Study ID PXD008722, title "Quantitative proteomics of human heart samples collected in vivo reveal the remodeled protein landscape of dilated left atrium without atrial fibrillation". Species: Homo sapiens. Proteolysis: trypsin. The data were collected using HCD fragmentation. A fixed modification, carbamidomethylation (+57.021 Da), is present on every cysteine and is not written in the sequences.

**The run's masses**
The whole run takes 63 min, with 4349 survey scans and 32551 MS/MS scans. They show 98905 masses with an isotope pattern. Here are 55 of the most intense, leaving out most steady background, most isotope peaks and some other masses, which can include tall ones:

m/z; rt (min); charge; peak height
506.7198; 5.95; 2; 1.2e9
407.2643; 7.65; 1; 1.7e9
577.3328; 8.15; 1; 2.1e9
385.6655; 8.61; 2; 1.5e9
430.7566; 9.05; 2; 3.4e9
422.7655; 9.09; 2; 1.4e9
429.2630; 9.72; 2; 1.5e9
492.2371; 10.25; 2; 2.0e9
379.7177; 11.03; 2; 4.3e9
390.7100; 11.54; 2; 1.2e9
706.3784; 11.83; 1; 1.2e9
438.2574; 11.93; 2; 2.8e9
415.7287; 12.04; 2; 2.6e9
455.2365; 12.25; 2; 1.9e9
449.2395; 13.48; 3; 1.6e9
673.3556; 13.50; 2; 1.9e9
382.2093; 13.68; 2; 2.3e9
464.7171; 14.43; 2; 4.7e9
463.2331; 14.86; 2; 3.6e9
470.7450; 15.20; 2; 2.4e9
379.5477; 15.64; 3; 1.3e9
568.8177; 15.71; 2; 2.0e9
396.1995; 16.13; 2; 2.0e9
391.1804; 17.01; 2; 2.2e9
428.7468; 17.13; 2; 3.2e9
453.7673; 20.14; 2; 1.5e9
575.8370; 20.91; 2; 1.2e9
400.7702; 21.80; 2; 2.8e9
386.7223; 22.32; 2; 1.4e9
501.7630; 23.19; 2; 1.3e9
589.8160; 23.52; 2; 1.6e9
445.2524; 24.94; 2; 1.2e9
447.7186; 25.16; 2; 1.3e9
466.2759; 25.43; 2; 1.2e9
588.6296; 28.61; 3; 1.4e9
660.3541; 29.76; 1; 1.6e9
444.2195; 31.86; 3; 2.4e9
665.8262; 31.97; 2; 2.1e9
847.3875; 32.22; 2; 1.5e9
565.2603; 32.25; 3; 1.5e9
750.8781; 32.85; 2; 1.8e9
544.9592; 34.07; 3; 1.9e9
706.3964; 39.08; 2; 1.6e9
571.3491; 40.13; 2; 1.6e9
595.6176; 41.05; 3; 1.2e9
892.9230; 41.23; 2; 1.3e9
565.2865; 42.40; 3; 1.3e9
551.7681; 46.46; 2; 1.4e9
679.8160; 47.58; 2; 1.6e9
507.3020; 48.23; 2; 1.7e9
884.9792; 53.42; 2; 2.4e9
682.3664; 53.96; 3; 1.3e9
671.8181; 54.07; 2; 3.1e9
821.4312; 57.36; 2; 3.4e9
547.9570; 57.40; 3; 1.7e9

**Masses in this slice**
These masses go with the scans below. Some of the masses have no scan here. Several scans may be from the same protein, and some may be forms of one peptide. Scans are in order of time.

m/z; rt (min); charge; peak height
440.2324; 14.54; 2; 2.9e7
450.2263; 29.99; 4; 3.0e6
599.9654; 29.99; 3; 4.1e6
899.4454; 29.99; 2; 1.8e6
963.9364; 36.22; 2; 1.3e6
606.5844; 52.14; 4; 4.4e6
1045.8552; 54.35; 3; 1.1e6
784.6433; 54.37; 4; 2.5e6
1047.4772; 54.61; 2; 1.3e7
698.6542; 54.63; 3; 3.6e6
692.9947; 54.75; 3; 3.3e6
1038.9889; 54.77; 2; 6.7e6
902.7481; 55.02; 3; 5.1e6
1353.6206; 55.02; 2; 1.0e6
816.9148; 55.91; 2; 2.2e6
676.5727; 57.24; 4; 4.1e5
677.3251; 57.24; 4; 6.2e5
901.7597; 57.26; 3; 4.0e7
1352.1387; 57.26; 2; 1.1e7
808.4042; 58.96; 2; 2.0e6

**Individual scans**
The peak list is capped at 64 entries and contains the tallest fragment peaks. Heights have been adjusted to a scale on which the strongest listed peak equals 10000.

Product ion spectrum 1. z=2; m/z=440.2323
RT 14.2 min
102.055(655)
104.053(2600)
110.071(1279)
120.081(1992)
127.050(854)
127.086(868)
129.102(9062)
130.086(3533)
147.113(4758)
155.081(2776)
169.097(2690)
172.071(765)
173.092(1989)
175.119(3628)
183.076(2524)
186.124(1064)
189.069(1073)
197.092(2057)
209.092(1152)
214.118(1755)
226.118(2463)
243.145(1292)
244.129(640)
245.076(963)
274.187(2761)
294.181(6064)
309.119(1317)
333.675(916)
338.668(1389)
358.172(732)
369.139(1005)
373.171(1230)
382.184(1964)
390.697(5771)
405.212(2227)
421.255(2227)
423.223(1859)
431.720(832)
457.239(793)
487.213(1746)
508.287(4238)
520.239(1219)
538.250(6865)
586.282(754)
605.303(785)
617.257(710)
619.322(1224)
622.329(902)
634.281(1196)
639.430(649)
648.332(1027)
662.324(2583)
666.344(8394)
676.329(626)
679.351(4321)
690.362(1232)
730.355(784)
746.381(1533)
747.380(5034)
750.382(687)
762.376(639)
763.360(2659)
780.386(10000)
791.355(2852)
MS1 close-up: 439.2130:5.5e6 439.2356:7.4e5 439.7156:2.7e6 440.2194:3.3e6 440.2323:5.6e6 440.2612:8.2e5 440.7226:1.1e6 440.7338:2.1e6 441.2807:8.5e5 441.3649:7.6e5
Possible identities: {"VNKDEFK": "high, 99%"}
Fragment ions:
102.055(655) "E immonium"
104.053(2600) "unknown"
110.071(1279) "unknown"
120.081(1992) "F immonium"
127.050(854) "unknown"
127.086(868) "unknown"
129.102(9062) "y1-H2O"
130.086(3533) "y1-NH3"
147.113(4758) "y1"
155.081(2776) "unknown"
169.097(2690) "unknown"
172.071(765) "unknown"
173.092(1989) "unknown"
175.119(3628) "unknown"
183.076(2524) "unknown"
186.124(1064) "a2"
189.069(1073) "unknown"
197.092(2057) "b2-NH3"
209.092(1152) "unknown"
214.118(1755) "b2"
226.118(2463) "unknown"
243.145(1292) "int NK"
244.129(640) "int KD"
245.076(963) "int DE"
274.187(2761) "unknown"
294.181(6064) "y2"
309.119(1317) "unknown"
333.675(916) "y5 2+"
338.668(1389) "unknown"
358.172(732) "b6-H2O 2+"
369.139(1005) "unknown"
373.171(1230) "int KDE"
382.184(1964) "y6-NH3 2+"
390.697(5771) "y6 2+"
405.212(2227) "y3-H2O"
421.255(2227) "unknown"
423.223(1859) "y3"
431.720(832) "precursor-NH3 2+"
457.239(793) "b4"
487.213(1746) "int NKDE"
508.287(4238) "unknown"
520.239(1219) "y4-H2O"
538.250(6865) "y4"
586.282(754) "b5"
605.303(785) "unknown"
617.257(710) "unknown"
619.322(1224) "unknown"
622.329(902) "unknown"
634.281(1196) "unknown"
639.430(649) "unknown"
648.332(1027) "y5-H2O"
662.324(2583) "unknown"
666.344(8394) "y5"
676.329(626) "unknown"
679.351(4321) "unknown"
690.362(1232) "unknown"
730.355(784) "unknown"
746.381(1533) "unknown"
747.380(5034) "unknown"
750.382(687) "unknown"
762.376(639) "y6-H2O"
763.360(2659) "y6-NH3"
780.386(10000) "y6"
791.355(2852) "unknown"

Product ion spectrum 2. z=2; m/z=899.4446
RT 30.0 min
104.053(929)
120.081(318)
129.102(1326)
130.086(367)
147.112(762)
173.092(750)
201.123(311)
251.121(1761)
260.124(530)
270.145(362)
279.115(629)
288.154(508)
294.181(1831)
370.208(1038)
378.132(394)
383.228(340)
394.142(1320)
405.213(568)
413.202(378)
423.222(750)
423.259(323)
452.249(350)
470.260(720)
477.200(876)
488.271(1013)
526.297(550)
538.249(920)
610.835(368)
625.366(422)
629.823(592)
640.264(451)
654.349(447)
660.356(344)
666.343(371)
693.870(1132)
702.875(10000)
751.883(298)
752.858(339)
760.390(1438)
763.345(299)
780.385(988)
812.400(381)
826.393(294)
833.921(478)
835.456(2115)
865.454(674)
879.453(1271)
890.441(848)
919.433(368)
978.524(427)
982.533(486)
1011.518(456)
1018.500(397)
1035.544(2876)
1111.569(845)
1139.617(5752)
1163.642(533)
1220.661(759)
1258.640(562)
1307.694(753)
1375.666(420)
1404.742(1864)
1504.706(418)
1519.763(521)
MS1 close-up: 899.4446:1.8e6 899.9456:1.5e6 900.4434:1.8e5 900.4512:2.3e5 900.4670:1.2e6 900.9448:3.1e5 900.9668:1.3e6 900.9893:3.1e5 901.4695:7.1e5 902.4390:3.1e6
Compared with scan 1, the neutral mass is about 918.42 Da heavier. The peaks in common include that scan's y1, y2, y3, y4, y5 and y6. Moved by the same mass: that scan's b4 to 1375.666 (b13 here), b5 to 1504.706 (b14 here).
Possible identities: {"MFDPSGKGVVNKDEFK": "high, 99%"}
Fragment ions:
104.053(929) "M immonium"
120.081(318) "F immonium"
129.102(1326) "y1-H2O"
130.086(367) "y1-NH3"
147.112(762) "y1"
173.092(750) "unknown"
201.123(311) "unknown"
251.121(1761) "a2"
260.124(530) "unknown"
270.145(362) "unknown"
279.115(629) "b2"
288.154(508) "unknown"
294.181(1831) "y2"
370.208(1038) "int PSGK"
378.132(394) "unknown"
383.228(340) "unknown"
394.142(1320) "b3"
405.213(568) "y3-H2O"
413.202(378) "unknown"
423.222(750) "y3"
423.259(323) "unknown"
452.249(350) "unknown"
470.260(720) "unknown"
477.200(876) "unknown"
488.271(1013) "unknown"
526.297(550) "int PSGKGV"
538.249(920) "y4"
610.835(368) "y11 2+"
625.366(422) "unknown"
629.823(592) "unknown"
640.264(451) "unknown"
654.349(447) "y12 2+"
660.356(344) "unknown"
666.343(371) "y5"
693.870(1132) "y13-H2O 2+"
702.875(10000) "y13 2+"
751.883(298) "y14-NH3 2+"
752.858(339) "b14 2+"
760.390(1438) "y14 2+"
763.345(299) "b7"
780.385(988) "y6"
812.400(381) "unknown"
826.393(294) "b15 2+"
833.921(478) "y15 2+"
835.456(2115) "unknown"
865.454(674) "unknown"
879.453(1271) "y7"
890.441(848) "precursor-H2O 2+"
919.433(368) "b9"
978.524(427) "y8"
982.533(486) "unknown"
1011.518(456) "unknown"
1018.500(397) "b10"
1035.544(2876) "y9"
1111.569(845) "unknown"
1139.617(5752) "unknown"
1163.642(533) "y10"
1220.661(759) "y11"
1258.640(562) "unknown"
1307.694(753) "y12"
1375.666(420) "b13"
1404.742(1864) "y13"
1504.706(418) "b14"
1519.763(521) "y14"

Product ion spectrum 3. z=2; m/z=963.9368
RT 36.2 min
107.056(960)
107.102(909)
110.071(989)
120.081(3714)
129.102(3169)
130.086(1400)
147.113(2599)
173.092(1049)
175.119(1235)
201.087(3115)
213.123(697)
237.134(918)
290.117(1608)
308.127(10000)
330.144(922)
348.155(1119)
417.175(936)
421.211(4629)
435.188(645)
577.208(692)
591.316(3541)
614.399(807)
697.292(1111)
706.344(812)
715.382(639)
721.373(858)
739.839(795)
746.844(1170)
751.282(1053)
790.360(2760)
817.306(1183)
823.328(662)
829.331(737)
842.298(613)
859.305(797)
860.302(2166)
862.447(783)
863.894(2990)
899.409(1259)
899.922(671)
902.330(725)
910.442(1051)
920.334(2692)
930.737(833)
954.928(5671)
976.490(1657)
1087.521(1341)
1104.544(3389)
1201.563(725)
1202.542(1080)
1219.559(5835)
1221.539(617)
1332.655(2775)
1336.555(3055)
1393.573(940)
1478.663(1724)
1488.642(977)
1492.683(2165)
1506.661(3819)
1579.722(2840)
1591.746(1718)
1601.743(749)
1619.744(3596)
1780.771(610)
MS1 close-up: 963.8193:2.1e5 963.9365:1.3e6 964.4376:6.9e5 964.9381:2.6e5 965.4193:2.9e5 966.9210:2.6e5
Possible identities: no peptide assigned

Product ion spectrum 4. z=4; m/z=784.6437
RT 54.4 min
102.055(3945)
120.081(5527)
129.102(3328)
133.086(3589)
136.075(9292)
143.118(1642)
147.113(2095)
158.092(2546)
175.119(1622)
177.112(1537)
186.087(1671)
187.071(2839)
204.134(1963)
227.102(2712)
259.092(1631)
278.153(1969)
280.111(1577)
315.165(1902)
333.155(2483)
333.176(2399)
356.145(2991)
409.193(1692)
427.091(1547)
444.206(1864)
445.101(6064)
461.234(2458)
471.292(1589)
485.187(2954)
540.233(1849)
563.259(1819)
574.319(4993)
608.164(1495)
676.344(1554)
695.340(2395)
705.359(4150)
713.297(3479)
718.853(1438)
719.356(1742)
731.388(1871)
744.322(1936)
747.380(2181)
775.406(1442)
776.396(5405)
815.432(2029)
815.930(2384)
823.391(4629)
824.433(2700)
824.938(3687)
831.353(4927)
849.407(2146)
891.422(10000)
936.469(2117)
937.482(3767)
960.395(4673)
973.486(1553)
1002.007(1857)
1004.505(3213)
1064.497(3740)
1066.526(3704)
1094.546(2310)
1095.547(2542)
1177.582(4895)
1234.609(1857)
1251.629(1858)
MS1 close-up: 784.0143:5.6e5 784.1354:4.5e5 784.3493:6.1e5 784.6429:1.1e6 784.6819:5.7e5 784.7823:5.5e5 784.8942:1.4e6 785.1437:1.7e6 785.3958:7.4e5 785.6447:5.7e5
Possible identities: {"ADLRETYSQLGKVSVPEEELDAMLQEGK": "high, 99%"}
Fragment ions:
102.055(3945) "E immonium"
120.081(5527) "unknown"
129.102(3328) "y1-H2O"
133.086(3589) "unknown"
136.075(9292) "Y immonium"
143.118(1642) "unknown"
147.113(2095) "y1"
158.092(2546) "unknown"
175.119(1622) "unknown"
177.112(1537) "unknown"
186.087(1671) "unknown"
187.071(2839) "b2"
204.134(1963) "y2"
227.102(2712) "int PE"
259.092(1631) "int EE"
278.153(1969) "unknown"
280.111(1577) "unknown"
315.165(1902) "y3-H2O"
333.155(2483) "unknown"
333.176(2399) "y3"
356.145(2991) "int PEE"
409.193(1692) "unknown"
427.091(1547) "unknown"
444.206(1864) "y4-NH3"
445.101(6064) "unknown"
461.234(2458) "y4"
471.292(1589) "unknown"
485.187(2954) "int PEEE"
540.233(1849) "unknown"
563.259(1819) "unknown"
574.319(4993) "y5"
608.164(1495) "unknown"
676.344(1554) "unknown"
695.340(2395) "unknown"
705.359(4150) "y6"
713.297(3479) "int PEEELD"
718.853(1438) "unknown"
719.356(1742) "unknown"
731.388(1871) "b13 2+"
744.322(1936) "unknown"
747.380(2181) "unknown"
775.406(1442) "unknown"
776.396(5405) "y7"
815.432(2029) "b15-H2O 2+"
815.930(2384) "b15-NH3 2+"
823.391(4629) "unknown"
824.433(2700) "b15 2+"
824.938(3687) "b15 2+ iso1"
831.353(4927) "unknown"
849.407(2146) "b7"
891.422(10000) "y8"
936.469(2117) "unknown"
937.482(3767) "b17 2+"
960.395(4673) "unknown"
973.486(1553) "unknown"
1002.007(1857) "b18 2+"
1004.505(3213) "y9"
1064.497(3740) "b9"
1066.526(3704) "b19 2+"
1094.546(2310) "unknown"
1095.547(2542) "unknown"
1177.582(4895) "b10"
1234.609(1857) "b11"
1251.629(1858) "unknown"
Apparently also in the isolation window: NAFACFDEEATGTIQEDYLR/3 at m/z 784.01, with 175.119 = y1; 186.087 = b2; 333.155 = b3; 695.340 = y5; 823.391 = y6; 1094.546 = y9

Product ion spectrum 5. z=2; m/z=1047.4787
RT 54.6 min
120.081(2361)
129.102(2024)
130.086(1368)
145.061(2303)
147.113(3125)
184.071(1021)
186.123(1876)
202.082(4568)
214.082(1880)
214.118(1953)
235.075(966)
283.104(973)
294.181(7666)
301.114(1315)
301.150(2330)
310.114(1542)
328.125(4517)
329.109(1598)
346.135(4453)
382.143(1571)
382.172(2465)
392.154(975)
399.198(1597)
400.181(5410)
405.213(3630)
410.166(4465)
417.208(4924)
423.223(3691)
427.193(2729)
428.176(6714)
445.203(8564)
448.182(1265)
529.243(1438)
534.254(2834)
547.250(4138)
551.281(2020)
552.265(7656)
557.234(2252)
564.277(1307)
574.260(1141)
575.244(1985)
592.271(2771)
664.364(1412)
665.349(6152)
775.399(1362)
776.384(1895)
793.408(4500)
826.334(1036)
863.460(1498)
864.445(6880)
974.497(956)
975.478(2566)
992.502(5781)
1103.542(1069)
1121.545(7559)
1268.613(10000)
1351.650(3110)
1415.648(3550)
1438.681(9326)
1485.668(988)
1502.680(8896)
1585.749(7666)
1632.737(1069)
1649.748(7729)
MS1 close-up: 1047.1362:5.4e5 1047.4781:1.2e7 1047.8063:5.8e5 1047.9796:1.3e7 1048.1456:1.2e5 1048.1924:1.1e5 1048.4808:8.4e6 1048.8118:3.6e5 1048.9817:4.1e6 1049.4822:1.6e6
Possible identities: {"GSSNVFSM(+15.99)FEQAQIQ(+0.98)EFK": "fairly high, 90%", "GSSNVFSM(+15.99)FEQAQ(+0.98)IQEFK": "very low, 5%"}
Fragment ions under the best match:
120.081(2361) "F immonium"
129.102(2024) "y1-H2O"
130.086(1368) "y1-NH3"
145.061(2303) "b2"
147.113(3125) "y1"
184.071(1021) "int SN-H2O"
186.123(1876) "int NV-CO"
202.082(4568) "int SN"
214.082(1880) "b3-H2O"
214.118(1953) "int NV"
235.075(966) "int SM(+15.99)"
283.104(973) "unknown"
294.181(7666) "y2"
301.114(1315) "unknown"
301.150(2330) "int SNV"
310.114(1542) "unknown"
328.125(4517) "b4-H2O"
329.109(1598) "b4-NH3"
346.135(4453) "b4"
382.143(1571) "int FSM(+15.99)"
382.172(2465) "unknown"
392.154(975) "unknown"
399.198(1597) "unknown"
400.181(5410) "unknown"
405.213(3630) "y3-H2O"
410.166(4465) "unknown"
417.208(4924) "a5"
423.223(3691) "y3"
427.193(2729) "b5-H2O"
428.176(6714) "b5-NH3"
445.203(8564) "b5"
448.182(1265) "unknown"
529.243(1438) "unknown"
534.254(2834) "y4-H2O"
547.250(4138) "unknown"
551.281(2020) "unknown"
552.265(7656) "y4"
557.234(2252) "unknown"
564.277(1307) "a6"
574.260(1141) "b6-H2O"
575.244(1985) "b6-NH3"
592.271(2771) "b6"
664.364(1412) "unknown"
665.349(6152) "y5"
775.399(1362) "y6-H2O"
776.384(1895) "y6-NH3"
793.408(4500) "y6"
826.334(1036) "b8"
863.460(1498) "unknown"
864.445(6880) "y7"
974.497(956) "y8-H2O"
975.478(2566) "y8-NH3"
992.502(5781) "y8"
1103.542(1069) "y9-H2O"
1121.545(7559) "y9"
1268.613(10000) "y10"
1351.650(3110) "y11-CH4SO"
1415.648(3550) "y11"
1438.681(9326) "y12-CH4SO"
1485.668(988) "unknown"
1502.680(8896) "y12"
1585.749(7666) "y13-CH4SO"
1632.737(1069) "unknown"
1649.748(7729) "y13"

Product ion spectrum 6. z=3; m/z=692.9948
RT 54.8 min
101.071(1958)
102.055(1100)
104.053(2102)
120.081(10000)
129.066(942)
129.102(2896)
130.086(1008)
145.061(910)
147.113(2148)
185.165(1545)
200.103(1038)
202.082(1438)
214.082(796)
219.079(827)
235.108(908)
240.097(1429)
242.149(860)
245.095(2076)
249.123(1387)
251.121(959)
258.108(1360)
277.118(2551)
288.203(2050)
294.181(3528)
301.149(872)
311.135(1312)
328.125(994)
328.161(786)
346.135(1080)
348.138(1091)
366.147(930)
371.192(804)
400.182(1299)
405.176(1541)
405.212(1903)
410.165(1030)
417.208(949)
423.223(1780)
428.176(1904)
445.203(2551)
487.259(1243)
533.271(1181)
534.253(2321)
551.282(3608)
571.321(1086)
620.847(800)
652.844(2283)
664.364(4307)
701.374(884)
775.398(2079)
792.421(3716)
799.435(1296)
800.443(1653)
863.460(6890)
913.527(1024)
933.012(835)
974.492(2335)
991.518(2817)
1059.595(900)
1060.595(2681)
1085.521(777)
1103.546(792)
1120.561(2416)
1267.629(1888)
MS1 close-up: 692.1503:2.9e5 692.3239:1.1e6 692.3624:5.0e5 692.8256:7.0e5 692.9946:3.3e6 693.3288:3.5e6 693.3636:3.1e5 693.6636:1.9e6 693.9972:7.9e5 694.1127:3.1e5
Relative to scan 5, this peptide measures about 16.98 Da lighter. Shared peaks include that scan's b2, b4, b5, y1, y2 and y3.
Possible identities: {"GSSNVFSMFEQAQIQEFK": "high, 99%"}
Fragment ions:
101.071(1958) "Q immonium"
102.055(1100) "E immonium"
104.053(2102) "M immonium"
120.081(10000) "F immonium"
129.066(942) "unknown"
129.102(2896) "y1-H2O"
130.086(1008) "y1-NH3"
145.061(910) "b2"
147.113(2148) "y1"
185.165(1545) "unknown"
200.103(1038) "int QA"
202.082(1438) "int SN"
214.082(796) "b3-H2O"
219.079(827) "int SM"
235.108(908) "int FS"
240.097(1429) "int EQ-H2O"
242.149(860) "int QI"
245.095(2076) "unknown"
249.123(1387) "int FE-CO"
251.121(959) "unknown"
258.108(1360) "int EQ"
277.118(2551) "int FE"
288.203(2050) "unknown"
294.181(3528) "y2"
301.149(872) "int SNV"
311.135(1312) "unknown"
328.125(994) "b4-H2O"
328.161(786) "int QAQ"
346.135(1080) "b4"
348.138(1091) "int FSM-H2O"
366.147(930) "int FSM"
371.192(804) "int IQE"
400.182(1299) "unknown"
405.176(1541) "int FEQ"
405.212(1903) "y3-H2O"
410.165(1030) "unknown"
417.208(949) "a5"
423.223(1780) "y3"
428.176(1904) "b5-NH3"
445.203(2551) "b5"
487.259(1243) "y8-H2O 2+"
533.271(1181) "y4-H2O"
534.253(2321) "y4-NH3"
551.282(3608) "y4"
571.321(1086) "unknown"
620.847(800) "unknown"
652.844(2283) "unknown"
664.364(4307) "y5"
701.374(884) "unknown"
775.398(2079) "y6-NH3"
792.421(3716) "y6"
799.435(1296) "unknown"
800.443(1653) "unknown"
863.460(6890) "y7"
913.527(1024) "unknown"
933.012(835) "unknown"
974.492(2335) "y8-NH3"
991.518(2817) "y8"
1059.595(900) "unknown"
1060.595(2681) "unknown"
1085.521(777) "unknown"
1103.546(792) "unknown"
1120.561(2416) "y9"
1267.629(1888) "y10"

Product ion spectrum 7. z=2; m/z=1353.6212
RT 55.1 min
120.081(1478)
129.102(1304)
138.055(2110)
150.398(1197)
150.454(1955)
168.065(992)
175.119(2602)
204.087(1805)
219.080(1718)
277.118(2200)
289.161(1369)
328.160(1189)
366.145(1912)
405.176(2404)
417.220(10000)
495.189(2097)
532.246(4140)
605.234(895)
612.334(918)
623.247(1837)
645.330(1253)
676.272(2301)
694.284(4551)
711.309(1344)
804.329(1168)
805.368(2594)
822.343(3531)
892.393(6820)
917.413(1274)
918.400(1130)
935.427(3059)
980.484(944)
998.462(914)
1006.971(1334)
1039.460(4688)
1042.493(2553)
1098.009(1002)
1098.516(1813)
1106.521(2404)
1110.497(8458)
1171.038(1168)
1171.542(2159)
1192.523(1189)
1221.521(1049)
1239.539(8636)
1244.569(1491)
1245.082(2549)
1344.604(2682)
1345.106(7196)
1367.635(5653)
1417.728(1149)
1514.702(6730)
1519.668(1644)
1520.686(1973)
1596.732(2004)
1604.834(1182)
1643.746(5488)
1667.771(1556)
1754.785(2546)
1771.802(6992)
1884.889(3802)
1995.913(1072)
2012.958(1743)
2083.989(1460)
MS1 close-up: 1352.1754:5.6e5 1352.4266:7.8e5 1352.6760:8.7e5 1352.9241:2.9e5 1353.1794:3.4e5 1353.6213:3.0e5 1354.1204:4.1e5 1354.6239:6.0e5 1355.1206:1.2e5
Possible identities: {"SMFEQAQIQEFKEAFSCIDQNR": "high, 99%"}
Fragment ions:
120.081(1478) "F immonium"
129.102(1304) "unknown"
138.055(2110) "unknown"
150.398(1197) "unknown"
150.454(1955) "unknown"
168.065(992) "unknown"
175.119(2602) "y1"
204.087(1805) "unknown"
219.080(1718) "b2"
277.118(2200) "int FE"
289.161(1369) "y2"
328.160(1189) "int QAQ"
366.145(1912) "b3"
405.176(2404) "int FEQ"
417.220(10000) "y3"
495.189(2097) "b4"
532.246(4140) "y4"
605.234(895) "b5-H2O"
612.334(918) "unknown"
623.247(1837) "b5"
645.330(1253) "y5"
676.272(2301) "b6-H2O"
694.284(4551) "b6"
711.309(1344) "unknown"
804.329(1168) "b7-H2O"
805.368(2594) "y6"
822.343(3531) "b7"
892.393(6820) "y7"
917.413(1274) "b8-H2O"
918.400(1130) "b8-NH3"
935.427(3059) "b8"
980.484(944) "unknown"
998.462(914) "y16-NH3 2+"
1006.971(1334) "y16 2+"
1039.460(4688) "y8"
1042.493(2553) "y17 2+"
1098.009(1002) "y18-NH3 2+"
1098.516(1813) "y18-NH3 2+ iso1"
1106.521(2404) "y18 2+"
1110.497(8458) "y9"
1171.038(1168) "y19 2+"
1171.542(2159) "y19 2+ iso1"
1192.523(1189) "b10"
1221.521(1049) "y10-H2O"
1239.539(8636) "y10"
1244.569(1491) "y20 2+"
1245.082(2549) "unknown"
1344.604(2682) "precursor-H2O 2+"
1345.106(7196) "precursor-NH3 2+"
1367.635(5653) "y11"
1417.728(1149) "unknown"
1514.702(6730) "y12"
1519.668(1644) "unknown"
1520.686(1973) "unknown"
1596.732(2004) "b13"
1604.834(1182) "unknown"
1643.746(5488) "y13"
1667.771(1556) "b14"
1754.785(2546) "y14-NH3"
1771.802(6992) "y14"
1884.889(3802) "y15"
1995.913(1072) "y16-NH3"
2012.958(1743) "y16"
2083.989(1460) "y17"

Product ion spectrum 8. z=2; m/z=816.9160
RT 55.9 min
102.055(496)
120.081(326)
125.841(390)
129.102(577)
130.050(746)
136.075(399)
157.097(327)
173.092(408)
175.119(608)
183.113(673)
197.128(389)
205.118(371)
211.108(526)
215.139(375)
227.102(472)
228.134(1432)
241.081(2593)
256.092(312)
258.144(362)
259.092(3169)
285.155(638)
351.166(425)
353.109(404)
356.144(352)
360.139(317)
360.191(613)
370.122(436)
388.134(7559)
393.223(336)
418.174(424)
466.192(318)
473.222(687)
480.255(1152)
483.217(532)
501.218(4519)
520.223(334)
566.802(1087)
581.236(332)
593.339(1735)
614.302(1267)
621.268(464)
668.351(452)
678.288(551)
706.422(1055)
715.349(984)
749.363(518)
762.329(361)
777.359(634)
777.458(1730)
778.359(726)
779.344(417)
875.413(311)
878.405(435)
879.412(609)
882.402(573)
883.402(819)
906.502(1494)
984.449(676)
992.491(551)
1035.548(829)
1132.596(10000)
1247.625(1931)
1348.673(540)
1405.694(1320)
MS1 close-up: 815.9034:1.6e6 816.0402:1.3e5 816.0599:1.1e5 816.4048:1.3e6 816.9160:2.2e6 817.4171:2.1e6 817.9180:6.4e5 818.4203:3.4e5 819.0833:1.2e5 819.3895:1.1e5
Possible identities: {"LNGTDPEEAILSAFR": "high, 99%"}
Fragment ions:
102.055(496) "E immonium"
120.081(326) "F immonium"
125.841(390) "unknown"
129.102(577) "unknown"
130.050(746) "unknown"
136.075(399) "unknown"
157.097(327) "unknown"
173.092(408) "unknown"
175.119(608) "y1"
183.113(673) "unknown"
197.128(389) "unknown"
205.118(371) "unknown"
211.108(526) "b2-NH3"
215.139(375) "unknown"
227.102(472) "int PE"
228.134(1432) "b2"
241.081(2593) "int EE-H2O"
256.092(312) "unknown"
258.144(362) "unknown"
259.092(3169) "int EE"
285.155(638) "b3"
351.166(425) "unknown"
353.109(404) "unknown"
356.144(352) "int PEE"
360.139(317) "unknown"
360.191(613) "unknown"
370.122(436) "unknown"
388.134(7559) "unknown"
393.223(336) "y3"
418.174(424) "unknown"
466.192(318) "unknown"
473.222(687) "unknown"
480.255(1152) "y4"
483.217(532) "b5-H2O"
501.218(4519) "unknown"
520.223(334) "unknown"
566.802(1087) "y10 2+"
581.236(332) "unknown"
593.339(1735) "y5"
614.302(1267) "unknown"
621.268(464) "unknown"
668.351(452) "unknown"
678.288(551) "unknown"
706.422(1055) "y6"
715.349(984) "unknown"
749.363(518) "unknown"
762.329(361) "unknown"
777.359(634) "unknown"
777.458(1730) "y7"
778.359(726) "unknown"
779.344(417) "unknown"
875.413(311) "unknown"
878.405(435) "unknown"
879.412(609) "unknown"
882.402(573) "unknown"
883.402(819) "unknown"
906.502(1494) "y8"
984.449(676) "unknown"
992.491(551) "unknown"
1035.548(829) "y9"
1132.596(10000) "y10"
1247.625(1931) "y11"
1348.673(540) "y12"
1405.694(1320) "y13"

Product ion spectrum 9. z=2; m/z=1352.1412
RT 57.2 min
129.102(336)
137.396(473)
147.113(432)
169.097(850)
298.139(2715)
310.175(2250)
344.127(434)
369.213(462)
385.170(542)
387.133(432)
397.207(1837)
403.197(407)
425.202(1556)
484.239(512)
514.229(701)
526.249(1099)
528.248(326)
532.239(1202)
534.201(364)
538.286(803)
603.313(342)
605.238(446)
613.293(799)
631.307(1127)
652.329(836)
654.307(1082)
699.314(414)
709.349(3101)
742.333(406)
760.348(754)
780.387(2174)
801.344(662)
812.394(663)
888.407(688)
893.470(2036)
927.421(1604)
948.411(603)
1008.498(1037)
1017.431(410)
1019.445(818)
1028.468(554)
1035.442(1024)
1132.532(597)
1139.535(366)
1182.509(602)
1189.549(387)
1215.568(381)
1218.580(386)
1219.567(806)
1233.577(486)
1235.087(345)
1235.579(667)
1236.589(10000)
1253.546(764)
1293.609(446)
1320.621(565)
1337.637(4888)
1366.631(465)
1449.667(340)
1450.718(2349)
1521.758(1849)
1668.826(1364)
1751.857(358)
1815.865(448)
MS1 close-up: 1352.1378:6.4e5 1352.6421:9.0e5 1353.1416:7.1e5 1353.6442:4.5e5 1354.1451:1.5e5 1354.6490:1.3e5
Possible identities: {"FSPAEVEQM(+15.99)FALTPMDLAGNIDYK": "high, 99%"}
Fragment ions:
129.102(336) "y1-H2O"
137.396(473) "unknown"
147.113(432) "y1"
169.097(850) "int PA"
298.139(2715) "int PAE"
310.175(2250) "y2"
344.127(434) "int PMD"
369.213(462) "unknown"
385.170(542) "int SPAE"
387.133(432) "unknown"
397.207(1837) "int PAEV"
403.197(407) "b4"
425.202(1556) "y3"
484.239(512) "unknown"
514.229(701) "b5-H2O"
526.249(1099) "int PAEVE"
528.248(326) "int PMDLA"
532.239(1202) "b5"
534.201(364) "unknown"
538.286(803) "y4"
603.313(342) "a6"
605.238(446) "unknown"
613.293(799) "b6-H2O"
631.307(1127) "b6"
652.329(836) "y5"
654.307(1082) "int PAEVEQ"
699.314(414) "unknown"
709.349(3101) "y6"
742.333(406) "b7-H2O"
760.348(754) "b7"
780.387(2174) "y7"
801.344(662) "unknown"
812.394(663) "unknown"
888.407(688) "b8"
893.470(2036) "y8"
927.421(1604) "unknown"
948.411(603) "unknown"
1008.498(1037) "y9"
1017.431(410) "b9-H2O"
1019.445(818) "unknown"
1028.468(554) "y18-NH3 2+"
1035.442(1024) "b9"
1132.532(597) "unknown"
1139.535(366) "y10"
1182.509(602) "b10"
1189.549(387) "b11-CH4SO"
1215.568(381) "unknown"
1218.580(386) "y11-H2O"
1219.567(806) "y11-NH3"
1233.577(486) "unknown"
1235.087(345) "y22 2+"
1235.579(667) "y22 2+ iso1"
1236.589(10000) "y11"
1253.546(764) "b11"
1293.609(446) "unknown"
1320.621(565) "y12-NH3"
1337.637(4888) "y12"
1366.631(465) "b12"
1449.667(340) "b13-H2O"
1450.718(2349) "y13"
1521.758(1849) "y14"
1668.826(1364) "y15"
1751.857(358) "y16-CH4SO"
1815.865(448) "y16"

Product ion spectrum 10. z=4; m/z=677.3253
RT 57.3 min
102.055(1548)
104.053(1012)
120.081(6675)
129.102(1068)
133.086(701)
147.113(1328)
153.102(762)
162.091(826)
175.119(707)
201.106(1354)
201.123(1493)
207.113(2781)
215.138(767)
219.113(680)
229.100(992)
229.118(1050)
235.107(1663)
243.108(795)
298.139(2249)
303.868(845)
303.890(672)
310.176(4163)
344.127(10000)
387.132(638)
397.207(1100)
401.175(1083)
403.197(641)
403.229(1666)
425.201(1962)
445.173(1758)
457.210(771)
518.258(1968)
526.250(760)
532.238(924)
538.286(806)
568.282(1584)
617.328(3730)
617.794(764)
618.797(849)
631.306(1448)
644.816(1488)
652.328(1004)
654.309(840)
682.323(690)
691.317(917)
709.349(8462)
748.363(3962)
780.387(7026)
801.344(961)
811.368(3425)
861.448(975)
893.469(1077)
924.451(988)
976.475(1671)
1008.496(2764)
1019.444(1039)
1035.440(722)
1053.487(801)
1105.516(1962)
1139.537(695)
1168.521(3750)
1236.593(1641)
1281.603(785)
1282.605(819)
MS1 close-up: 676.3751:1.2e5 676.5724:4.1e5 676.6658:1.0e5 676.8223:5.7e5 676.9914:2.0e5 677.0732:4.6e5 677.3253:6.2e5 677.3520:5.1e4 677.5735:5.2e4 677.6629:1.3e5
Possible identities: {"FSPAEVEQM(+15.99)FALTPMDLAGNIDYK at M+3": "high, 99%"}
Fragment ions:
102.055(1548) "E immonium"
104.053(1012) "M immonium"
120.081(6675) "F immonium"
129.102(1068) "y1-H2O"
133.086(701) "unknown"
147.113(1328) "y1"
153.102(762) "unknown"
162.091(826) "unknown"
175.119(707) "unknown"
201.106(1354) "int PM-CO"
201.123(1493) "int EV-CO"
207.113(2781) "a2"
215.138(767) "int LT"
219.113(680) "int FA"
229.100(992) "int PM"
229.118(1050) "int EV"
235.107(1663) "b2"
243.108(795) "int AGN"
298.139(2249) "int PAE"
303.868(845) "unknown"
303.890(672) "unknown"
310.176(4163) "y2"
344.127(10000) "int PMD"
387.132(638) "unknown"
397.207(1100) "int PAEV"
401.175(1083) "unknown"
403.197(641) "b4"
403.229(1666) "unknown"
425.201(1962) "y3"
445.173(1758) "int TPMD"
457.210(771) "int PMDL"
518.258(1968) "unknown"
526.250(760) "int PAEVE"
532.238(924) "b5"
538.286(806) "y4"
568.282(1584) "unknown"
617.328(3730) "unknown"
617.794(764) "unknown"
618.797(849) "y11 2+"
631.306(1448) "b6"
644.816(1488) "unknown"
652.328(1004) "y5"
654.309(840) "int PAEVEQ"
682.323(690) "unknown"
691.317(917) "unknown"
709.349(8462) "y6"
748.363(3962) "unknown"
780.387(7026) "y7"
801.344(961) "unknown"
811.368(3425) "unknown"
861.448(975) "unknown"
893.469(1077) "y8"
924.451(988) "unknown"
976.475(1671) "unknown"
1008.496(2764) "y9"
1019.444(1039) "unknown"
1035.440(722) "b9"
1053.487(801) "unknown"
1105.516(1962) "unknown"
1139.537(695) "y10"
1168.521(3750) "unknown"
1236.593(1641) "y11"
1281.603(785) "unknown"
1282.605(819) "unknown"

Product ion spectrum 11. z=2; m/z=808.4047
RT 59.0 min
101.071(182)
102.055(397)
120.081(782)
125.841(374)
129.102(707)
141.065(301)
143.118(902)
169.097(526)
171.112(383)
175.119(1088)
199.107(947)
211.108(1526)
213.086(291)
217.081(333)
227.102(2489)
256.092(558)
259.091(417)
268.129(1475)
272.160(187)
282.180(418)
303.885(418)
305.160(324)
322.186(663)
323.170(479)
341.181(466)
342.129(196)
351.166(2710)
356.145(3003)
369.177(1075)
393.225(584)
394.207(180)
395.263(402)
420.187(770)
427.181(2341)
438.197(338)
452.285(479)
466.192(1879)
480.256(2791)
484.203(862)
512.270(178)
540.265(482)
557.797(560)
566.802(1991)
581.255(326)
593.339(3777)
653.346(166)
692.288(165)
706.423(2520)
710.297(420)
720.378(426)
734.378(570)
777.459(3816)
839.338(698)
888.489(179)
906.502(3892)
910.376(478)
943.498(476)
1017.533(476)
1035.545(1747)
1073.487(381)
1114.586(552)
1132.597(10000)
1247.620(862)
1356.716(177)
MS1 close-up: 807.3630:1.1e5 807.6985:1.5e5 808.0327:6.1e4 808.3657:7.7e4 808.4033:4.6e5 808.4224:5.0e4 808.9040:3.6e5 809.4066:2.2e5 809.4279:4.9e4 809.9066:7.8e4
Relative to scan 8, the neutral mass is about 17.02 Da lighter. Shared peaks include that scan's y5, y6, y7, y8, y9, y10, y10 2+ and y11. Moved by the same mass: that scan's b2 to 211.108, b3 to 268.129.
Possible identities: {"LN(-17.03)GTDPEEAILSAFR": "medium, 75%"}
Fragment ions:
101.071(182) "unknown"
102.055(397) "E immonium"
120.081(782) "F immonium"
125.841(374) "unknown"
129.102(707) "unknown"
141.065(301) "unknown"
143.118(902) "unknown"
169.097(526) "unknown"
171.112(383) "unknown"
175.119(1088) "y1"
199.107(947) "int PE-CO"
211.108(1526) "b2"
213.086(291) "int DP"
217.081(333) "int TD"
227.102(2489) "int PE"
256.092(558) "int N(-17.03)GT"
259.091(417) "int EE"
268.129(1475) "b3"
272.160(187) "int LSA"
282.180(418) "unknown"
303.885(418) "unknown"
305.160(324) "y2-NH3"
322.186(663) "y2"
323.170(479) "unknown"
341.181(466) "a4"
342.129(196) "int DPE"
351.166(2710) "b4-H2O"
356.145(3003) "int PEE"
369.177(1075) "b4"
393.225(584) "y3"
394.207(180) "unknown"
395.263(402) "unknown"
420.187(770) "unknown"
427.181(2341) "int PEEA"
438.197(338) "unknown"
452.285(479) "unknown"
466.192(1879) "b5-H2O"
480.256(2791) "y4"
484.203(862) "b5"
512.270(178) "unknown"
540.265(482) "int PEEAI"
557.797(560) "y10-H2O 2+"
566.802(1991) "y10 2+"
581.255(326) "b6"
593.339(3777) "y5"
653.346(166) "int PEEAIL"
692.288(165) "b7-H2O"
706.423(2520) "y6"
710.297(420) "b7"
720.378(426) "unknown"
734.378(570) "unknown"
777.459(3816) "y7"
839.338(698) "b8"
888.489(179) "y8-H2O"
906.502(3892) "y8"
910.376(478) "b9"
943.498(476) "unknown"
1017.533(476) "y9-H2O"
1035.545(1747) "y9"
1073.487(381) "unknown"
1114.586(552) "y10-H2O"
1132.597(10000) "y10"
1247.620(862) "y11"
1356.716(177) "unknown"

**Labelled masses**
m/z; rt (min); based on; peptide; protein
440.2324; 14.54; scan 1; VNKDEFK; MYL7
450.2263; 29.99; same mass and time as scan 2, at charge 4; MFDPSGKGVVNKDEFK; MYL7
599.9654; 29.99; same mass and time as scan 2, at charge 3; MFDPSGKGVVNKDEFK; MYL7
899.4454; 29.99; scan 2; MFDPSGKGVVNKDEFK; MYL7
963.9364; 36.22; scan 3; no label; -
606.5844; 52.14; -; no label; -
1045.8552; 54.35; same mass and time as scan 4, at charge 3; ADLRETYSQLGKVSVPEEELDAMLQEGK; MYL7
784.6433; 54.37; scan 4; ADLRETYSQLGKVSVPEEELDAMLQEGK; MYL7
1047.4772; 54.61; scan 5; GSSNVFSM(+15.99)FEQAQIQ(+0.98)EFK (site uncertain); MYL7
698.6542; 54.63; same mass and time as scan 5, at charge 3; GSSNVFSM(+15.99)FEQAQIQ(+0.98)EFK (site uncertain); MYL7
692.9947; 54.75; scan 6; GSSNVFSMFEQAQIQEFK; MYL7
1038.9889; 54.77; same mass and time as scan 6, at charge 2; GSSNVFSMFEQAQIQEFK; MYL7
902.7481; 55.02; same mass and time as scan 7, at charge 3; SMFEQAQIQEFKEAFSCIDQNR; MYL7
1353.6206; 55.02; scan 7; SMFEQAQIQEFKEAFSCIDQNR; MYL7
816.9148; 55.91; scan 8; LNGTDPEEAILSAFR; MYL7
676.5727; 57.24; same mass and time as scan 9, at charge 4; FSPAEVEQM(+15.99)FALTPMDLAGNIDYK; MYL7
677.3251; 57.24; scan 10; FSPAEVEQM(+15.99)FALTPMDLAGNIDYK at M+3; MYL7
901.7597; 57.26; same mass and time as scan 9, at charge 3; FSPAEVEQM(+15.99)FALTPMDLAGNIDYK; MYL7
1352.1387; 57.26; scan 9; FSPAEVEQM(+15.99)FALTPMDLAGNIDYK; MYL7
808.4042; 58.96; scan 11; LN(-17.03)GTDPEEAILSAFR (uncertain); MYL7, if the peptide is right

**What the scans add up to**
- Scans 1, 2, 4, 5, 6, 7, 8, 9 and 10: 7 peptides of Myosin regulatory light chain 2, atrial isoform (MYL7, Q01449). These scans cover residues 21-48, 55-82, 98-128 and 138-161 of its 175 residues. Scan 11 may belong here too.